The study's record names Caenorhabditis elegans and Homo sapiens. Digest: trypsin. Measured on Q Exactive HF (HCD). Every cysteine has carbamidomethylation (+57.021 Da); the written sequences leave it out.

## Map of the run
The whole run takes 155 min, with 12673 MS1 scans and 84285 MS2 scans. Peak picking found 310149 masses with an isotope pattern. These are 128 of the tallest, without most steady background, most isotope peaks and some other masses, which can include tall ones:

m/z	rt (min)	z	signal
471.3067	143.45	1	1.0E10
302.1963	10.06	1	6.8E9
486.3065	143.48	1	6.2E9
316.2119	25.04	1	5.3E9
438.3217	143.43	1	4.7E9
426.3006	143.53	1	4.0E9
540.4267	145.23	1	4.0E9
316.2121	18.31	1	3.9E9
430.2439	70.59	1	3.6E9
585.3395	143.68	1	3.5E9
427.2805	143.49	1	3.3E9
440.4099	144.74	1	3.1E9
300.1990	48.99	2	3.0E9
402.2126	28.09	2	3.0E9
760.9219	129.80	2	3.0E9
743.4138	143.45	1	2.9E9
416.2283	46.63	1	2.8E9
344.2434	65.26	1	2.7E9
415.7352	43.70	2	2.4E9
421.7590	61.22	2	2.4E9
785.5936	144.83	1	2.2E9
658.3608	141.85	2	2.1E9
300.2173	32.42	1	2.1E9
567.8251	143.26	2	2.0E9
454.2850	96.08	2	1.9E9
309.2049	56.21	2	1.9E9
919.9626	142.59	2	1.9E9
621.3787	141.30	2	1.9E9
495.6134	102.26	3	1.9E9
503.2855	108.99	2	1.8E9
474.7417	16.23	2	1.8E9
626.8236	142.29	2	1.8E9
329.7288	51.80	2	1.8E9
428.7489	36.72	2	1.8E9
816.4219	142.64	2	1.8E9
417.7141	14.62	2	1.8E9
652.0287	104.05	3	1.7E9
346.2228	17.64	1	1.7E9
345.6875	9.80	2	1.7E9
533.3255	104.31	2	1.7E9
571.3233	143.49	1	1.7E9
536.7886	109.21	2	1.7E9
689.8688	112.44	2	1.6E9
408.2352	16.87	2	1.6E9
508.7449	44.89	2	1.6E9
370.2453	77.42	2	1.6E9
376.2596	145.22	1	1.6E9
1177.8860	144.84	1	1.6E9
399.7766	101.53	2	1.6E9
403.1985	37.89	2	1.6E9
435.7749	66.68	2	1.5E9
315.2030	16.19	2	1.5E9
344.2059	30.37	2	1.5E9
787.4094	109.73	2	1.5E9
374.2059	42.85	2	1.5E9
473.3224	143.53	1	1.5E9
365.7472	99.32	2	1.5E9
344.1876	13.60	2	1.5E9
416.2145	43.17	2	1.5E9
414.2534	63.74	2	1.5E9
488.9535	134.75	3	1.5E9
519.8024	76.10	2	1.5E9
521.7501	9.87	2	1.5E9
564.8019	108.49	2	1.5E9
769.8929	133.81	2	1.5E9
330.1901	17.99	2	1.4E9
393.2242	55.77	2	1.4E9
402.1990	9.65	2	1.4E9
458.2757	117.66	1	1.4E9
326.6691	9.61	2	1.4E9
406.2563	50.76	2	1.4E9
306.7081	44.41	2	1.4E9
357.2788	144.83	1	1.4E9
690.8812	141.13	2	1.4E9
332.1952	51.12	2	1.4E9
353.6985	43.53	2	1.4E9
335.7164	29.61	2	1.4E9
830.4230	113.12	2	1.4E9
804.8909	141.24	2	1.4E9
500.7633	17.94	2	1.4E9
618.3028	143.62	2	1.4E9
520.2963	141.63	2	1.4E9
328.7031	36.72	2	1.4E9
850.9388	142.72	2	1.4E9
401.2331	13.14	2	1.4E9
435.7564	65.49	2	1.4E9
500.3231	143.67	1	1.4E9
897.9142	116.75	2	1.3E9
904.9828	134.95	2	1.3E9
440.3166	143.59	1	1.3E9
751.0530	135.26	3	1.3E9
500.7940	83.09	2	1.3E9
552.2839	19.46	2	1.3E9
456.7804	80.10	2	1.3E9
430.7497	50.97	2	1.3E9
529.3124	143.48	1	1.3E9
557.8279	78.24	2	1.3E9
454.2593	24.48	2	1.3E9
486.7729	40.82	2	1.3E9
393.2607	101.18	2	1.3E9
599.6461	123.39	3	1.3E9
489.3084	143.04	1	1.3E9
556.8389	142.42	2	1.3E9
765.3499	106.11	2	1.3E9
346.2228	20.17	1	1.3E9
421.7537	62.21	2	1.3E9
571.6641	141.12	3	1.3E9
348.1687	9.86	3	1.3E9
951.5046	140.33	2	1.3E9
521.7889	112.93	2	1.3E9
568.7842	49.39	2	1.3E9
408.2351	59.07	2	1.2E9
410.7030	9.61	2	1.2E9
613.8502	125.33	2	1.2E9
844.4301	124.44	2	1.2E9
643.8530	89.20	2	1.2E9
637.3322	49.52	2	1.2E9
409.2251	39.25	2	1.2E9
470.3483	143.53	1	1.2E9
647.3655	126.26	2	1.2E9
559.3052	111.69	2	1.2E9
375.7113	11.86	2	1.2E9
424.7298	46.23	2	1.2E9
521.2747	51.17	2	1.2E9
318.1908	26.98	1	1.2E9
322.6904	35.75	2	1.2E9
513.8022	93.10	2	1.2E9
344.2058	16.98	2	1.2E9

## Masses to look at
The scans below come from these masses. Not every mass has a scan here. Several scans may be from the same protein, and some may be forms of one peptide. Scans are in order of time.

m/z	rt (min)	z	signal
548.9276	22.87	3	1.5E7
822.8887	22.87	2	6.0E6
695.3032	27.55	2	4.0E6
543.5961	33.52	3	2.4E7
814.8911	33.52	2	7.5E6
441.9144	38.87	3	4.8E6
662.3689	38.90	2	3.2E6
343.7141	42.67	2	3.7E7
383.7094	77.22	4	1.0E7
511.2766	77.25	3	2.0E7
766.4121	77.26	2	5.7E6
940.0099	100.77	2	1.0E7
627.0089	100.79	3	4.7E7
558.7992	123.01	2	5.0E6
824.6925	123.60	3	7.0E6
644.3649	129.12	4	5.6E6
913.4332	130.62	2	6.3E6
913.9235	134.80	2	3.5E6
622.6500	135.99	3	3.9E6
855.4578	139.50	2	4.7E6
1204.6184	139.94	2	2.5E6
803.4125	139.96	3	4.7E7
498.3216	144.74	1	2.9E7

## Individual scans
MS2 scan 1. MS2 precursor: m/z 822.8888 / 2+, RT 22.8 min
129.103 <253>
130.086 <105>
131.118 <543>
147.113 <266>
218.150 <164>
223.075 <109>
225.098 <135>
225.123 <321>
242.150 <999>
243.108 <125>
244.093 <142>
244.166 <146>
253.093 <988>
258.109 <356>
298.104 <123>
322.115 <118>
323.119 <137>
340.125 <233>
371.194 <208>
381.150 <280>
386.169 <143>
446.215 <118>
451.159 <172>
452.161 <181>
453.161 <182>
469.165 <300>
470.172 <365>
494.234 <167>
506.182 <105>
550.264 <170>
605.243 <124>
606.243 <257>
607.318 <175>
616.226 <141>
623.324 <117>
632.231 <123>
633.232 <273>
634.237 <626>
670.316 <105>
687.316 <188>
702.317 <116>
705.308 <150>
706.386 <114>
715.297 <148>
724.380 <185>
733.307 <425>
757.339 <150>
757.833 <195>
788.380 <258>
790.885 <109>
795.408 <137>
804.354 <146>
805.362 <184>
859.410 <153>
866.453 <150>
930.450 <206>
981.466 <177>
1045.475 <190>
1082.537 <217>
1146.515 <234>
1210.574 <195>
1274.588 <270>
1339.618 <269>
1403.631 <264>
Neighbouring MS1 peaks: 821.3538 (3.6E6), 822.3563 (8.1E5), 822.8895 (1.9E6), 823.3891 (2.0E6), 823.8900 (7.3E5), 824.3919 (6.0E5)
Candidate: IQEGATDAATHNAM[+15.9949]AK
Certainty: near certain, 99%
Next best: nothing close
Source protein: Probable clathrin heavy chain 1 (chc-1, P34574)
Peak annotations: 129.10: y1-H2O+, 130.09: y1-NH3+, 147.11: y1+, 218.15: y2+, 225.12: b2-NH3+, 242.15: b2+, 258.11: internal EGA, 371.19: b3+, 386.17: internal QEGA, 550.26: y5+, 623.32: y6-CH4SO+, 670.32: y14-CH4SO++, 687.32: y6+, 702.32: y14++, 705.31: b14-H2O++, 724.38: y7-CH4SO+, 757.34: y15-H2O++, 757.83: y15-NH3++, 788.38: y7+, 790.89: prec-CH4SO++, 795.41: y8-CH4SO+, 859.41: y8+, 866.45: y9-CH4SO+, 930.45: y9+, 1045.48: y10+, 1146.52: y11+, 1274.59: y13+, 1339.62: y14-CH4SO+, 1403.63: y14+

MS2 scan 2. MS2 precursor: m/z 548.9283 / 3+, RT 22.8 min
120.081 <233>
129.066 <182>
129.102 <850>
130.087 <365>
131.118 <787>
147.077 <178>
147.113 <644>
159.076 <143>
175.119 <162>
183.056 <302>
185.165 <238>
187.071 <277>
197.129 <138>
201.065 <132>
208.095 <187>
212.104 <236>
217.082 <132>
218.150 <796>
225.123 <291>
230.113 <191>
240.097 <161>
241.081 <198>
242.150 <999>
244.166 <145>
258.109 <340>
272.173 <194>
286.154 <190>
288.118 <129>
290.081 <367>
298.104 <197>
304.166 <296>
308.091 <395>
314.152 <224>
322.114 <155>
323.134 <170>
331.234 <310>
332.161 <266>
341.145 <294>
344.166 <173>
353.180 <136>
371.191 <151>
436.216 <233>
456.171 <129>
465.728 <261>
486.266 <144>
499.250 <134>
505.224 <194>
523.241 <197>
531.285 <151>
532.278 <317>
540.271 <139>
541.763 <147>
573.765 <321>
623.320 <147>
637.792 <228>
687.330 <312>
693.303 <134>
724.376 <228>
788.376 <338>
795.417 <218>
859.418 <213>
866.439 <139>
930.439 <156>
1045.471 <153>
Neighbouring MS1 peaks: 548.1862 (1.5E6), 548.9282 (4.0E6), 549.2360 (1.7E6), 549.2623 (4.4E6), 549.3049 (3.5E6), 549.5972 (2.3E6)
The same neutral mass as scan 1, at another charge and at about the same time. Recurring here: scan 1's b3+, y1+, y2+, y6+, y7+, y8+, y9+ and y10+.
Candidate: IQEGATDAATHNAM[+15.9949]AK
Certainty: near certain, 99%
Next best: nothing close
Source protein: Probable clathrin heavy chain 1 (chc-1, P34574)
Peak annotations: 129.10: y1-H2O+, 130.09: y1-NH3+, 147.11: y1+, 212.10: internal GAT-H2O, 218.15: y2+, 225.12: b2-NH3+, 230.11: internal GAT, 240.10: internal EGA-H2O, 242.15: b2+, 258.11: internal EGA, 288.12: internal ATD, 344.17: y6++, 353.18: b3-H2O+, 371.19: b3+, 436.22: y4+, 465.73: y9++, 486.27: y5-CH4SO+, 499.25: b5+, 523.24: y10++, 541.76: y11-CH4SO++, 573.77: y11++, 637.79: y13++, 687.33: y6+, 693.30: y14-H2O++, 724.38: y7-CH4SO+, 788.38: y7+, 859.42: y8+, 930.44: y9+, 1045.47: y10+

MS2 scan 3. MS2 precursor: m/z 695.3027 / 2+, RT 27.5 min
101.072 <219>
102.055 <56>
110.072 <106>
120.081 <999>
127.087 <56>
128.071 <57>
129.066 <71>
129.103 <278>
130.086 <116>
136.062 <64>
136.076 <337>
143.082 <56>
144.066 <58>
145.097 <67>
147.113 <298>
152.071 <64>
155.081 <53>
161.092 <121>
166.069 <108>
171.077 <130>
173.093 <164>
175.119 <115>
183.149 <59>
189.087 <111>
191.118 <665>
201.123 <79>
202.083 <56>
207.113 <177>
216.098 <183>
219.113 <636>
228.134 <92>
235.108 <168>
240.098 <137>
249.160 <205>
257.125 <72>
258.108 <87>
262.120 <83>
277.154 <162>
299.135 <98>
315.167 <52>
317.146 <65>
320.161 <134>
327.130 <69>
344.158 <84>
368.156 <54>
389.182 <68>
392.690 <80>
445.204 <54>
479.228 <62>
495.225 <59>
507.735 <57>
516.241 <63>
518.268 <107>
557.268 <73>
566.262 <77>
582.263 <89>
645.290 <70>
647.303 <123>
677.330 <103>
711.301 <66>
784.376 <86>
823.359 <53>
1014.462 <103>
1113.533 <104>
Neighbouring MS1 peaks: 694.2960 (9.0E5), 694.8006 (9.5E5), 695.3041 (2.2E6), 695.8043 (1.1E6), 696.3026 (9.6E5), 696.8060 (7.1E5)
Candidate: no confident match

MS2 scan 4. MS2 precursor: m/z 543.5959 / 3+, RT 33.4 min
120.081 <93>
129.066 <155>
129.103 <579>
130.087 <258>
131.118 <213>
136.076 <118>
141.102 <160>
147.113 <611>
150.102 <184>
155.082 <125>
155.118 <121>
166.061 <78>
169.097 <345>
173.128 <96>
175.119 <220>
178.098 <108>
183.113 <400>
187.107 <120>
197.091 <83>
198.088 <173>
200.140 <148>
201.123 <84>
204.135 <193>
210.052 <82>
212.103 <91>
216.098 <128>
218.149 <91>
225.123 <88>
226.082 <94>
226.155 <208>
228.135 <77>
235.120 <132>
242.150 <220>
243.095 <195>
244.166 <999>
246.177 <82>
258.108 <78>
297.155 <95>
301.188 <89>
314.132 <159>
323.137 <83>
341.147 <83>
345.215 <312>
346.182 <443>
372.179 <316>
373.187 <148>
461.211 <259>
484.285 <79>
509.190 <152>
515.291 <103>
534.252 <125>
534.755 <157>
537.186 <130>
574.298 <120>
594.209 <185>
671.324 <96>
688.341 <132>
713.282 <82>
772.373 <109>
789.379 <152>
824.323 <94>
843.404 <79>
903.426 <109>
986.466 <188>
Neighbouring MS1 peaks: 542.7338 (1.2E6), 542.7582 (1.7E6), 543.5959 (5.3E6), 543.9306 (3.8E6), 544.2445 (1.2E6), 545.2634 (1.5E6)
Against scan 1, the neutral mass is about 16.00 Da lighter. Shared peaks include that scan's b2+, y1+ and y2+. Moved by the same mass: that scan's y6+ to 671.32, y7+ to 772.37, y8+ to 843.40.
Candidate: IQEGATDAATHNAMAK
Certainty: very likely, 90%
Next best: nothing close
Source protein: Probable clathrin heavy chain 1 (chc-1, P34574)
Peak annotations: 129.10: y1-H2O+, 130.09: y1-NH3+, 147.11: y1+, 200.14: y2-H2O+, 201.12: y2-NH3+, 218.15: y2+, 225.12: b2-NH3+, 242.15: b2+, 671.32: y6+, 772.37: y7+, 843.40: y8+

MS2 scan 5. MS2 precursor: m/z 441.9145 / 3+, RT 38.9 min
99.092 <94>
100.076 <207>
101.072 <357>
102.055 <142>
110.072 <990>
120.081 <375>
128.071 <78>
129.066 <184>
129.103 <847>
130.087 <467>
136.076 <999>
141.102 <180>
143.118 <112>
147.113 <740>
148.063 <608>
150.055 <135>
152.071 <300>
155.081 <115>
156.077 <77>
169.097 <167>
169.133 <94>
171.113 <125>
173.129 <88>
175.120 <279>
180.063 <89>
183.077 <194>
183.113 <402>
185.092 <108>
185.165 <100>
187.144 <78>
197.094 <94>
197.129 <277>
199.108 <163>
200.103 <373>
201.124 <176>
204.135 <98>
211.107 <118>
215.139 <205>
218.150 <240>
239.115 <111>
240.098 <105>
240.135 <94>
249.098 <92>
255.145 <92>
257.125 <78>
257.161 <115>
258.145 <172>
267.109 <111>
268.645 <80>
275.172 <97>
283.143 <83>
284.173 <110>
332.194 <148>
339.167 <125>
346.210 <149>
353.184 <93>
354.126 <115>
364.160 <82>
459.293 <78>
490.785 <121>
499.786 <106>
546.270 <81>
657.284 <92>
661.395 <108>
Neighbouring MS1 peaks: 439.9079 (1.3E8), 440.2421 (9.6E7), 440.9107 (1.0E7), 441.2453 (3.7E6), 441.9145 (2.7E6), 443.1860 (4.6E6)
Candidate: VPEHTVTTLAQK
Certainty: near certain, 99%
Next best: nothing close
Source protein: Protein phosphatase ppm-1.A (ppm-1.A, Q19775)
Peak annotations: 101.07: immonium Q, 102.06: immonium E, 110.07: immonium H, 129.10: y1-H2O+, 130.09: y1-NH3+, 147.11: y1+, 169.13: a2+, 197.13: b2+, 257.16: y2-H2O+, 258.15: y2-NH3+, 275.17: y2+, 346.21: y3+, 364.16: internal PEH, 459.29: y4+, 490.79: y9-H2O++, 499.79: y9++, 546.27: b5-H2O+, 661.40: y6+

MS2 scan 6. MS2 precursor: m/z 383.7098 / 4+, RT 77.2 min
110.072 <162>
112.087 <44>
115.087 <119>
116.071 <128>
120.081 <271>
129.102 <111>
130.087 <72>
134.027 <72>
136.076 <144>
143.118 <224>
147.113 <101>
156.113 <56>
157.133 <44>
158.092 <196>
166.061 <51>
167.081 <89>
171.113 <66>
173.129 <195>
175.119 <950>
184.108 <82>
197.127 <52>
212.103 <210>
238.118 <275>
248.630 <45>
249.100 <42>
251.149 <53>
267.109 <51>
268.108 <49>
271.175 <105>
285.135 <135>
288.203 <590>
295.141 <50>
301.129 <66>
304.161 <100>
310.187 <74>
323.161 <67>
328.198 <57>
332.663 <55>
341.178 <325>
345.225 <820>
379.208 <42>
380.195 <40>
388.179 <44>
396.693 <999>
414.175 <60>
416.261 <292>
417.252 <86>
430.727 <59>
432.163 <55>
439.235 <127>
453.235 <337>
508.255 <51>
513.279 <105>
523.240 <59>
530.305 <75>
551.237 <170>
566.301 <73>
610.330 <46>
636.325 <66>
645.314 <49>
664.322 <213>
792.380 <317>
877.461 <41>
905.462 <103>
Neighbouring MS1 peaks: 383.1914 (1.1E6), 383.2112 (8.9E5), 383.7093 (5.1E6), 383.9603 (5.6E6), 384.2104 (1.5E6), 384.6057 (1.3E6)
Candidate: FHEHLQLPNAGIR
Certainty: near certain, 99%
Next best: nothing close
Source protein: Probable clathrin heavy chain 1 (chc-1, P34574)
Peak annotations: 110.07: immonium H, 112.09: immonium R-NH3, 120.08: immonium F, 143.12: internal GI-CO, 158.09: y1-NH3+, 171.11: internal GI, 175.12: y1+, 184.11: internal PN-CO, 212.10: internal PN, 249.10: internal HE-H2O, 251.15: internal HL, 267.11: internal HE, 271.18: y2-NH3+, 285.14: b2+, 288.20: y2+, 328.20: y3-NH3+, 332.66: b5++, 345.23: y3+, 379.21: prec-H2O++++, 380.20: internal EHL, 388.18: b6-NH3++, 396.69: b6++, 414.18: b3+, 416.26: y4+, 453.24: b7++, 508.26: internal EHLQ, 513.28: y5-NH3+, 523.24: a4+, 530.31: y5+, 551.24: b4+, 610.33: y6-NH3+, 636.33: a5+, 664.32: b5+, 792.38: b6+, 905.46: b7+

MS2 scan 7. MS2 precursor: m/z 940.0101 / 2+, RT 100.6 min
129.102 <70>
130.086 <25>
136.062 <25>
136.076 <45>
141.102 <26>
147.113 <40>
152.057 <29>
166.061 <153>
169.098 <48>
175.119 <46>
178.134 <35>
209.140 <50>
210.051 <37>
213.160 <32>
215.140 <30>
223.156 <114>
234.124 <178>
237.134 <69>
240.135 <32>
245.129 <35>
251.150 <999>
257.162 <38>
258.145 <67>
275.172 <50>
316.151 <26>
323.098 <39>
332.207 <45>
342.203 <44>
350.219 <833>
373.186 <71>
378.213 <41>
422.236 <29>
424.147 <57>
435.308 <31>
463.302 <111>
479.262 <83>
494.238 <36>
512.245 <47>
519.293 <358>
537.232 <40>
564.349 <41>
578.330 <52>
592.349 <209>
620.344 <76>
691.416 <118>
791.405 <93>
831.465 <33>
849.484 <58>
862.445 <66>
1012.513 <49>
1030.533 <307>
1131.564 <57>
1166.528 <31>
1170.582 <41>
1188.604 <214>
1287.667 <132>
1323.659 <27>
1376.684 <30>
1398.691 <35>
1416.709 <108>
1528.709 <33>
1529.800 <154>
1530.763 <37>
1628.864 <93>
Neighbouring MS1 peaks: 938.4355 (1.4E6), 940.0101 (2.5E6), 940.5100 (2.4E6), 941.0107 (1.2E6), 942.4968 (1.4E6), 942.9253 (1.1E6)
Candidate: LHVIEVGTPAAGNTPFQK
Certainty: near certain, 99%
Next best: nothing close
Source protein: Probable clathrin heavy chain 1 (chc-1, P34574)
Peak annotations: 129.10: y1-H2O+, 130.09: y1-NH3+, 141.10: internal PA-CO, 147.11: y1+, 169.10: internal PA, 209.14: internal HV-CO, 213.16: internal VI, 223.16: a2+, 237.13: internal HV, 240.14: internal PAA, 245.13: internal PF, 251.15: b2+, 257.16: y2-H2O+, 258.15: y2-NH3+, 275.17: y2+, 332.21: b3-H2O+, 342.20: internal VIE, 350.22: b3+, 373.19: internal PFQ, 422.24: y3+, 435.31: a4+, 463.30: b4+, 479.26: internal HVIE, 512.25: internal PAAGNT, 519.29: y4+, 564.35: a5+, 592.35: b5+, 620.34: y5+, 691.42: b6+, 791.41: y7+, 831.47: b8-H2O+, 849.48: b8+, 862.45: y8+, 1012.51: y10-H2O+, 1030.53: y10+, 1170.58: y12-H2O+, 1188.60: y12+, 1287.67: y13+, 1398.69: y14-H2O+, 1416.71: y14+, 1529.80: y15+, 1628.86: y16+

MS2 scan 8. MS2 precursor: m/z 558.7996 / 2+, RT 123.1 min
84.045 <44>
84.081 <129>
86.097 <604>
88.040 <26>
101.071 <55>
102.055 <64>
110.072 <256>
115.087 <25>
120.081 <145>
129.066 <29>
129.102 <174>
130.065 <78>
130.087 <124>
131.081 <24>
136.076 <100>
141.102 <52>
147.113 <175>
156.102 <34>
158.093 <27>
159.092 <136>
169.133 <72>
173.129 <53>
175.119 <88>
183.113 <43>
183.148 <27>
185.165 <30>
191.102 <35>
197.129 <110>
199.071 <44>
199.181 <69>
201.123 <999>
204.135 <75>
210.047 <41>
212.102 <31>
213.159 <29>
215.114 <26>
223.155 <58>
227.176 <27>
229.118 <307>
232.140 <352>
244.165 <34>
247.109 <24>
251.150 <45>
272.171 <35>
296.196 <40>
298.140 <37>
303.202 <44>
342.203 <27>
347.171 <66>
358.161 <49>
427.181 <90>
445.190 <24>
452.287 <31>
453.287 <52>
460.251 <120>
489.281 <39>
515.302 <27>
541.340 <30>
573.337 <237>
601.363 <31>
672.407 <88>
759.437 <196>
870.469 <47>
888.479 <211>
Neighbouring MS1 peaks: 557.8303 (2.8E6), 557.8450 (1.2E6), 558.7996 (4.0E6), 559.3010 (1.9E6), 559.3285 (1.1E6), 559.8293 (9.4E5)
Candidate: DIESVILDGR
Certainty: near certain, 99%
Next best: nothing close
Source protein: Mitochondrial chaperone BCS1 (bcs-1, Q20755)
Peak annotations: 84.05: immonium E-H2O, 86.10: immonium L/I, 88.04: a1+, 102.06: immonium E, 158.09: y1-NH3+, 175.12: y1+, 185.17: internal VI-CO, 199.18: internal IL-CO, 201.12: a2+, 213.16: internal VI, 215.11: y2-NH3+, 227.18: internal IL, 229.12: b2+, 232.14: y2+, 342.20: internal ILD, 347.17: y3+, 358.16: b3+, 427.18: b4-H2O+, 445.19: b4+, 460.25: y4+, 573.34: y5+, 672.41: y6+, 759.44: y7+, 870.47: y8-H2O+, 888.48: y8+

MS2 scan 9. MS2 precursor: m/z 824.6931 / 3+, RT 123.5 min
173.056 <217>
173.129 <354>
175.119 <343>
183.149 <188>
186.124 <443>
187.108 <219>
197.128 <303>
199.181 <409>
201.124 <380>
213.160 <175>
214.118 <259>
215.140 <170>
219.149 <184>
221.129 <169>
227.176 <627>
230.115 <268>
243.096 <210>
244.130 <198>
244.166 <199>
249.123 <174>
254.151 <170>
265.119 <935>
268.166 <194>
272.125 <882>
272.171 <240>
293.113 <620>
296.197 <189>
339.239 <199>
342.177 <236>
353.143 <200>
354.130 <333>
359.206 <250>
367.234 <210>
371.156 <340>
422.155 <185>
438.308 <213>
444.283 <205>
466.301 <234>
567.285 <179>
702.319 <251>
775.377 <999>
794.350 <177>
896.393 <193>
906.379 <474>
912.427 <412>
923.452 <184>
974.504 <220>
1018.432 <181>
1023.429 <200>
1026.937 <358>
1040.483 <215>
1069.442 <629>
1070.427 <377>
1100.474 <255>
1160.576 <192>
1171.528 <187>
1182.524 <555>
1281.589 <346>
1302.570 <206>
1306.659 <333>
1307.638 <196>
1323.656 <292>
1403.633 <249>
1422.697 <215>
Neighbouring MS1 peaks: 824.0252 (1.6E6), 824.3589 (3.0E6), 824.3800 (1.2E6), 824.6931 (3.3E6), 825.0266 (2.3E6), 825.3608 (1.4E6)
Candidate: YEEYDNAALTMMQHPTESWR
Certainty: very likely, 90%
Next best: nothing close
Source protein: Probable clathrin heavy chain 1 (chc-1, P34574)
Peak annotations: 175.12: y1+, 265.12: a2+, 293.11: b2+, 422.16: b3+, 702.32: y11++, 775.38: y6+, 912.43: y7+, 1040.48: y8+, 1069.44: b9+, 1171.53: y9+, 1302.57: y10+, 1403.63: y11+

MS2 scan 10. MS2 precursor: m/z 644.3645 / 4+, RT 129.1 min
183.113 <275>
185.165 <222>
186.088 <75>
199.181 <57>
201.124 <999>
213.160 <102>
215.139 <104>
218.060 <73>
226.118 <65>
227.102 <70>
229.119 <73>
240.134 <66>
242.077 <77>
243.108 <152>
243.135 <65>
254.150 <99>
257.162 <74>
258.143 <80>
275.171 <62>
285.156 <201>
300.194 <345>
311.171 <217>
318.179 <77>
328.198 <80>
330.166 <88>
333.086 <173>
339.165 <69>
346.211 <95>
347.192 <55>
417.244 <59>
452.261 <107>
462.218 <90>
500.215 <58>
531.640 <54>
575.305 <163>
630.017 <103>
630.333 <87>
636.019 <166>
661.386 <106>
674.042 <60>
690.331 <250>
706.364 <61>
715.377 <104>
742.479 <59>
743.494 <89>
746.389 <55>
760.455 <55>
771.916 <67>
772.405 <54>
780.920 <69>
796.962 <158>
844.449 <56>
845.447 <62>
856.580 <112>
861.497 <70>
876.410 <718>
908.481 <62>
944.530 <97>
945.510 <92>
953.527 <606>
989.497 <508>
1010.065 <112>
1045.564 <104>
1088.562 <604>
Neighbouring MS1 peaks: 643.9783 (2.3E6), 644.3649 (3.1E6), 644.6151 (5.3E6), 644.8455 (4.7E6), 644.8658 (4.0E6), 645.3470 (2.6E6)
Against scan 5, this peptide measures about 1250.71 Da heavier. Shared peaks include scan 5's y2+, y3+ and y6+.
Candidate: VTANGLLPTDLRVPEHTVTTLAQK
Certainty: very likely, 90%
Next best: nothing close
Source protein: Protein phosphatase ppm-1.A (ppm-1.A, Q19775)
Peak annotations: 183.11: b2-H2O+, 201.12: b2+, 243.11: internal ANG, 254.15: b3-H2O+, 257.16: y2-H2O+, 258.14: y2-NH3+, 275.17: y2+, 285.16: internal NGL, 328.20: y3-H2O+, 330.17: internal TDL, 346.21: y3+, 531.64: y14+++, 636.02: y17+++, 661.39: y6+, 760.46: y7+, 796.96: y14++, 861.50: y8+, 944.53: y17-H2O++, 953.53: y17++, 1010.07: y18++

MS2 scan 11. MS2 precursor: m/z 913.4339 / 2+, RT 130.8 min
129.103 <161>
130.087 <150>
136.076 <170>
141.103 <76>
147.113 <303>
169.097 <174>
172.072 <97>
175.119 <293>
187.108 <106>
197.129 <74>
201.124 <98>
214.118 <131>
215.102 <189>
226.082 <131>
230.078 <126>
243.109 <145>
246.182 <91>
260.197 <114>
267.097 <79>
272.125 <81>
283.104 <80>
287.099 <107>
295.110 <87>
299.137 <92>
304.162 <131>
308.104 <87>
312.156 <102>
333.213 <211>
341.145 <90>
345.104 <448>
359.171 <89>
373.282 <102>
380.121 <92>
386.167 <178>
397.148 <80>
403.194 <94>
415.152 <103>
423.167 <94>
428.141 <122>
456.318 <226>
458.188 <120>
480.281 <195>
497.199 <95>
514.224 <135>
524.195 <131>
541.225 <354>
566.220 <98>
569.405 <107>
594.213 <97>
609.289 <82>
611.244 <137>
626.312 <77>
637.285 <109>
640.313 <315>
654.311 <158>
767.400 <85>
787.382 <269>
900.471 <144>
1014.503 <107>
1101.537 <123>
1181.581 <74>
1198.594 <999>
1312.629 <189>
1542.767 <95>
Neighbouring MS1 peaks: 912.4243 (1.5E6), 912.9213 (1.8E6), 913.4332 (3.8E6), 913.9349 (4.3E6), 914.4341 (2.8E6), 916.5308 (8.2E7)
Candidate: VDGNQNPSNLFCFSVK
Certainty: near certain, 99%
Next best: nothing close
Source protein: Probable clathrin heavy chain 1 (chc-1, P34574)
Peak annotations: 129.10: y1-H2O+, 130.09: y1-NH3+, 147.11: y1+, 172.07: internal GN, 187.11: a2+, 215.10: b2+, 243.11: internal NQ, 246.18: y2+, 272.13: b3+, 287.10: internal DGN, 299.14: internal NPS, 308.10: internal FC, 333.21: y3+, 386.17: b4+, 480.28: y4+, 497.20: b5-NH3+, 514.22: b5+, 611.24: b6-NH3+, 640.31: y5+, 787.38: y6+, 900.47: y7+, 1014.50: y8+, 1101.54: y9+, 1198.59: y10+, 1312.63: y11+

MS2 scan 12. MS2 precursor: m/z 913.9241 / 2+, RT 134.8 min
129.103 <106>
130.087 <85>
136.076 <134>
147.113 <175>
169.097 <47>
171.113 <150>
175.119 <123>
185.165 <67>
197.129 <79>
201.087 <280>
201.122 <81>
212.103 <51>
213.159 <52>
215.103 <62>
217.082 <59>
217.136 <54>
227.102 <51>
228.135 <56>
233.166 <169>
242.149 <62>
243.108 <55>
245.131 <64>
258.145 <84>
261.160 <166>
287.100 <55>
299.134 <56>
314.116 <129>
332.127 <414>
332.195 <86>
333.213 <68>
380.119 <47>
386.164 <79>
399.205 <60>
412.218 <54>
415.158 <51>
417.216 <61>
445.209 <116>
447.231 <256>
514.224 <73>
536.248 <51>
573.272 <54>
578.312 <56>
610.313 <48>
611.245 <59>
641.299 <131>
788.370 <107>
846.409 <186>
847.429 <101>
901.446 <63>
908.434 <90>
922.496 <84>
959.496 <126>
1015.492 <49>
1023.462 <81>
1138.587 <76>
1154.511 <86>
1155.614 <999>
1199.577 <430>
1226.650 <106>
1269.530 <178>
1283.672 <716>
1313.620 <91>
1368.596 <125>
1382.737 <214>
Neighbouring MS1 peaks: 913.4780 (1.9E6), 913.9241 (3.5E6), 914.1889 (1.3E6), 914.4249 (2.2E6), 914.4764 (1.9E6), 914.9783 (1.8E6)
Candidate: unknown

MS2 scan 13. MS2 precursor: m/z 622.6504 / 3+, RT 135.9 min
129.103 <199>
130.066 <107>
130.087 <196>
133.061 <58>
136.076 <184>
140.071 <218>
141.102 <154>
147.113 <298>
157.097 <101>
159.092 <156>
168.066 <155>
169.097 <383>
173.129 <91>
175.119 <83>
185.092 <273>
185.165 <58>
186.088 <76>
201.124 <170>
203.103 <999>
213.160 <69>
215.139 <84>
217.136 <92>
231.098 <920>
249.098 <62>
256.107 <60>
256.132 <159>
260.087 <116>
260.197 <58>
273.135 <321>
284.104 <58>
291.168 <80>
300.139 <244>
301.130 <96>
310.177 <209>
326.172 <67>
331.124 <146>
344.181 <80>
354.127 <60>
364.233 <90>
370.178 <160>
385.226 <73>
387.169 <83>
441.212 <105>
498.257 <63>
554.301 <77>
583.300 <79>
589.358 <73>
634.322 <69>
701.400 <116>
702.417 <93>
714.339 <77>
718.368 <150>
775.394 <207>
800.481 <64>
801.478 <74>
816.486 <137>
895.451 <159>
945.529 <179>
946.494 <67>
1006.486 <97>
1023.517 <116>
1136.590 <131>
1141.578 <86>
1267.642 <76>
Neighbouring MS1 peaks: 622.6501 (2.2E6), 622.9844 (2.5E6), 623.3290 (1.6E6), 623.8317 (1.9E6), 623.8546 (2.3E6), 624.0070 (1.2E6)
Candidate: TELSPAMIQGHFLMYK
Certainty: near certain, 99%
Next best: nothing close
Source protein: Mitochondrial chaperone BCS1 (bcs-1, Q20755)
Peak annotations: 129.10: y1-H2O+, 130.09: y1-NH3+, 136.08: immonium Y, 141.10: internal PA-CO, 147.11: y1+, 157.10: internal SP-CO, 169.10: internal PA, 173.13: internal LS-CO, 185.09: internal SP, 186.09: internal QG, 201.12: internal LS, 203.10: a2+, 231.10: b2+, 300.14: internal PAM, 310.18: y2+, 326.17: b3-H2O+, 344.18: b3+, 387.17: internal SPAM, 441.21: y3+, 554.30: y4+, 634.32: y10++, 718.37: y12++, 895.45: y7+, 1006.49: y8-NH3+, 1023.52: y8+, 1136.59: y9+, 1267.64: y10+

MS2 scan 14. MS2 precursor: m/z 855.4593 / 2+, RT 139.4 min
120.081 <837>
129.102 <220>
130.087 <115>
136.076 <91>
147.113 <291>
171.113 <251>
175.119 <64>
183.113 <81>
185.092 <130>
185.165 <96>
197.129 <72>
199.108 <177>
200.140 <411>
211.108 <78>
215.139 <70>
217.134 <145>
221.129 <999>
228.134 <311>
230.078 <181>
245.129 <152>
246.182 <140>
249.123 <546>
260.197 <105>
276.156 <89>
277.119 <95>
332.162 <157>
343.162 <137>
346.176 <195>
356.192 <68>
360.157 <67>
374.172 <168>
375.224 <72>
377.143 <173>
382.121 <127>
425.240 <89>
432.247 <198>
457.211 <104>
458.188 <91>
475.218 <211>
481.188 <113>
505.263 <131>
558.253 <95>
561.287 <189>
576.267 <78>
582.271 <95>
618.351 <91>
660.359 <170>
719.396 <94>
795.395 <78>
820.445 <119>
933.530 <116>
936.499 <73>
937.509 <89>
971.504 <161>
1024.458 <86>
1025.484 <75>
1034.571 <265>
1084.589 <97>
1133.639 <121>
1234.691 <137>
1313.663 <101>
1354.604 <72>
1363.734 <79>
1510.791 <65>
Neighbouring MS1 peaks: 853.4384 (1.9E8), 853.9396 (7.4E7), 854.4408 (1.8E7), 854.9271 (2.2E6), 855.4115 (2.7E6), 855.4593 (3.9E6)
Candidate: TPFETVTLTTLGSDVK at M+1
Certainty: near certain, 99%
Next best: nothing close
Source protein: Mitochondrial chaperone BCS1 (bcs-1, Q20755)
Peak annotations: 120.08: immonium F, 129.10: y1-H2O+, 130.09: y1-NH3+, 147.11: y1+, 171.11: a2+, 199.11: b2+, 246.18: y2+, 346.18: b3+, 374.17: internal PFE, 457.21: b4-H2O+, 475.22: b4+, 505.26: y5+, 558.25: b5-H2O+, 576.27: b5+, 618.35: y6+, 719.40: y7+, 820.45: y8+, 933.53: y9+, 1034.57: y10+, 1133.64: y11+, 1234.69: y12+, 1363.73: y13+, 1510.79: y14+

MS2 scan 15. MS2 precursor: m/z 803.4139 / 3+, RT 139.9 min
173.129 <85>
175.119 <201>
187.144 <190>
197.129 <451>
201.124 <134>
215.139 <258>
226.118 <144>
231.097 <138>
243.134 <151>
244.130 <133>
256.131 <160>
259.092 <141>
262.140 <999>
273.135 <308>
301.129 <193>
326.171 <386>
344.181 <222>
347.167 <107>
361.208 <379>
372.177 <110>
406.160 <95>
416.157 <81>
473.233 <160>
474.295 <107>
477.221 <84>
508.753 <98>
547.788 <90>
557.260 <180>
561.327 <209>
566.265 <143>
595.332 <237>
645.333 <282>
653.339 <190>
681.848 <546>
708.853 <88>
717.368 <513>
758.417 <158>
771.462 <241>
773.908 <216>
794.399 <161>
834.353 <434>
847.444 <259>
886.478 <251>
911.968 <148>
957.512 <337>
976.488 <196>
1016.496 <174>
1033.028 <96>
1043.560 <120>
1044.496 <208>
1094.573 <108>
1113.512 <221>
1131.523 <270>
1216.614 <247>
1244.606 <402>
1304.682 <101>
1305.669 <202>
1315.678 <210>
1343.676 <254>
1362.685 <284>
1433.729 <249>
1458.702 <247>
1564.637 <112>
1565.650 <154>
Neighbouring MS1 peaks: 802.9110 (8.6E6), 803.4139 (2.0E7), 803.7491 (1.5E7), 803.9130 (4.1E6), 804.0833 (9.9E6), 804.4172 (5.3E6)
Candidate: LTELEEFIAGPNHAQIGQIGDR
Certainty: near certain, 99%
Next best: nothing close
Source protein: Probable clathrin heavy chain 1 (chc-1, P34574)
Peak annotations: 175.12: y1+, 187.14: a2+, 197.13: b2-H2O+, 215.14: b2+, 226.12: internal AGP, 231.10: internal TE, 243.13: internal EL, 259.09: internal EE, 326.17: b3-H2O+, 344.18: b3+, 347.17: y3+, 372.18: internal ELE, 406.16: internal EEF, 547.79: y10++, 645.33: y6+, 653.34: y12++, 681.85: y13++, 708.85: y14-NH3++, 717.37: y14++, 758.42: y7+, 773.91: y15++, 847.44: y16++, 886.48: y8+, 911.97: y17++, 957.51: y9+, 976.49: y18++, 1033.03: y19++, 1094.57: y10+, 1305.67: y12+, 1362.69: y13+, 1433.73: y14+
Another precursor seems to contribute: NWDFRDPISLVDK, charge 2, m/z 802.91; its peaks: 262.14: y2+, 301.13: b2+, 361.21: y3+, 416.16: b3+, 474.30: y4+, 561.33: y5+, 771.46: y7+, 834.35: b6+, 1044.50: b8+, 1131.52: b9+, 1244.61: b10+, 1304.68: y11+, 1343.68: b11+, 1458.70: b12+

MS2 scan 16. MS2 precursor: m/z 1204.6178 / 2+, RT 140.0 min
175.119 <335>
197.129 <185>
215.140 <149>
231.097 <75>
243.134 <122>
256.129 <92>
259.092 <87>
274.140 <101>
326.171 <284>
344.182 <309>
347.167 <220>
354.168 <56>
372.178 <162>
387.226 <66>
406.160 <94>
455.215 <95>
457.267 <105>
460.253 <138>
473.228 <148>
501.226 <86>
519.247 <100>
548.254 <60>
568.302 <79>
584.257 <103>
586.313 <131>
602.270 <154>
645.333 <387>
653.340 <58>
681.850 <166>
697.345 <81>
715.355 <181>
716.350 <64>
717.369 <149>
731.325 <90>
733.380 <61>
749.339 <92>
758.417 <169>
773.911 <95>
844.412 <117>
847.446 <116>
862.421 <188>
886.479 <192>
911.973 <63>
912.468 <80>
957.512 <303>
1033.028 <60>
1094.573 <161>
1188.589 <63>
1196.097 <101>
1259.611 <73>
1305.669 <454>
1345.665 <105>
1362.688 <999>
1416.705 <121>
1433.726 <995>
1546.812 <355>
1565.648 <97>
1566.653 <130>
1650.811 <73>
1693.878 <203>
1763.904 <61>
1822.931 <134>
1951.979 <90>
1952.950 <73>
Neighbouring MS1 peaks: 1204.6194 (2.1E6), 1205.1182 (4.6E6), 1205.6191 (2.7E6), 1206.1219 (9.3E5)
The same neutral mass as scan 15, in a different charge state and at about the same time. Recurring here: scan 15's y13+, y13++, y14+, y14++, y15++, y16++, y17++ and y19++.
Candidate: LTELEEFIAGPNHAQIGQIGDR
Certainty: near certain, 99%
Next best: nothing close
Source protein: Probable clathrin heavy chain 1 (chc-1, P34574)
Peak annotations: 175.12: y1+, 197.13: b2-H2O+, 215.14: b2+, 231.10: internal TE, 243.13: internal EL, 259.09: internal EE, 326.17: b3-H2O+, 344.18: b3+, 347.17: y3+, 354.17: internal ELE-H2O, 372.18: internal ELE, 406.16: internal EEF, 457.27: b4+, 460.25: y4+, 473.23: internal TELE, 519.25: internal LEEF, 568.30: b5-H2O+, 586.31: b5+, 645.33: y6+, 653.34: y12++, 681.85: y13++, 697.35: b6-H2O+, 715.36: b6+, 717.37: y14++, 758.42: y7+, 773.91: y15++, 844.41: b7-H2O+, 847.45: y16++, 862.42: b7+, 886.48: y8+, 911.97: y17++, 912.47: y17++ isotope, 957.51: y9+, 1033.03: y19++, 1094.57: y10+, 1196.10: prec-NH3++, 1305.67: y12+, 1345.67: y13-NH3+, 1362.69: y13+, 1416.71: y14-NH3+, 1433.73: y14+, 1546.81: y15+, 1650.81: b15+, 1693.88: y16+, 1763.90: b16+, 1822.93: y17+, 1951.98: y18+

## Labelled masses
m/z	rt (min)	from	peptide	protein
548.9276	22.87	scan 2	IQEGATDAATHNAM[+15.9949]AK	chc-1
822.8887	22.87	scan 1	IQEGATDAATHNAM[+15.9949]AK	chc-1
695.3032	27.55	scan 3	unlabelled	-
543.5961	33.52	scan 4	IQEGATDAATHNAMAK	chc-1
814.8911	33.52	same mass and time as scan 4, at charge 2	IQEGATDAATHNAMAK	chc-1
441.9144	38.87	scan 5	VPEHTVTTLAQK	ppm-1.A
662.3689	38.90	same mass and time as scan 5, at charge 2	VPEHTVTTLAQK	ppm-1.A
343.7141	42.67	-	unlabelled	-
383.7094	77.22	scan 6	FHEHLQLPNAGIR	chc-1
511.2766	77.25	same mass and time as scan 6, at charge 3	FHEHLQLPNAGIR	chc-1
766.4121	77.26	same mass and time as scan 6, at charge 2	FHEHLQLPNAGIR	chc-1
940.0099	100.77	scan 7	LHVIEVGTPAAGNTPFQK	chc-1
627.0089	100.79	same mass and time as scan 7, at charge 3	LHVIEVGTPAAGNTPFQK	chc-1
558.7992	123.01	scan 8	DIESVILDGR	bcs-1
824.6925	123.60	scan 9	YEEYDNAALTMMQHPTESWR	chc-1
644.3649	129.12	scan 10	VTANGLLPTDLRVPEHTVTTLAQK	ppm-1.A
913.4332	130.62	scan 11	VDGNQNPSNLFCFSVK	chc-1
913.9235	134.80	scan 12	unlabelled	-
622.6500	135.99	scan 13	TELSPAMIQGHFLMYK	bcs-1
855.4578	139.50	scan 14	TPFETVTLTTLGSDVK at M+1	bcs-1
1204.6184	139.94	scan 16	LTELEEFIAGPNHAQIGQIGDR	chc-1
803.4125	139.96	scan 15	LTELEEFIAGPNHAQIGQIGDR	chc-1
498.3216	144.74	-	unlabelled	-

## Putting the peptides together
- Scans 1, 2, 4, 6, 7, 9, 11, 15 and 16: 6 peptides of Probable clathrin heavy chain 1 (chc-1, P34574). These scans cover residues 7-19, 204-219, 226-243, 868-883, 1185-1206 and 1370-1389 of its 1681 residues.
- Scans 5 and 10: 2 peptides of Protein phosphatase ppm-1.A (ppm-1.A, Q19775). These scans cover residues 435-458 of its 468 residues.
- Scans 8, 13 and 14: 3 peptides of Mitochondrial chaperone BCS1 (bcs-1, Q20755). These scans cover residues 150-165, 207-216 and 410-425 of its 442 residues.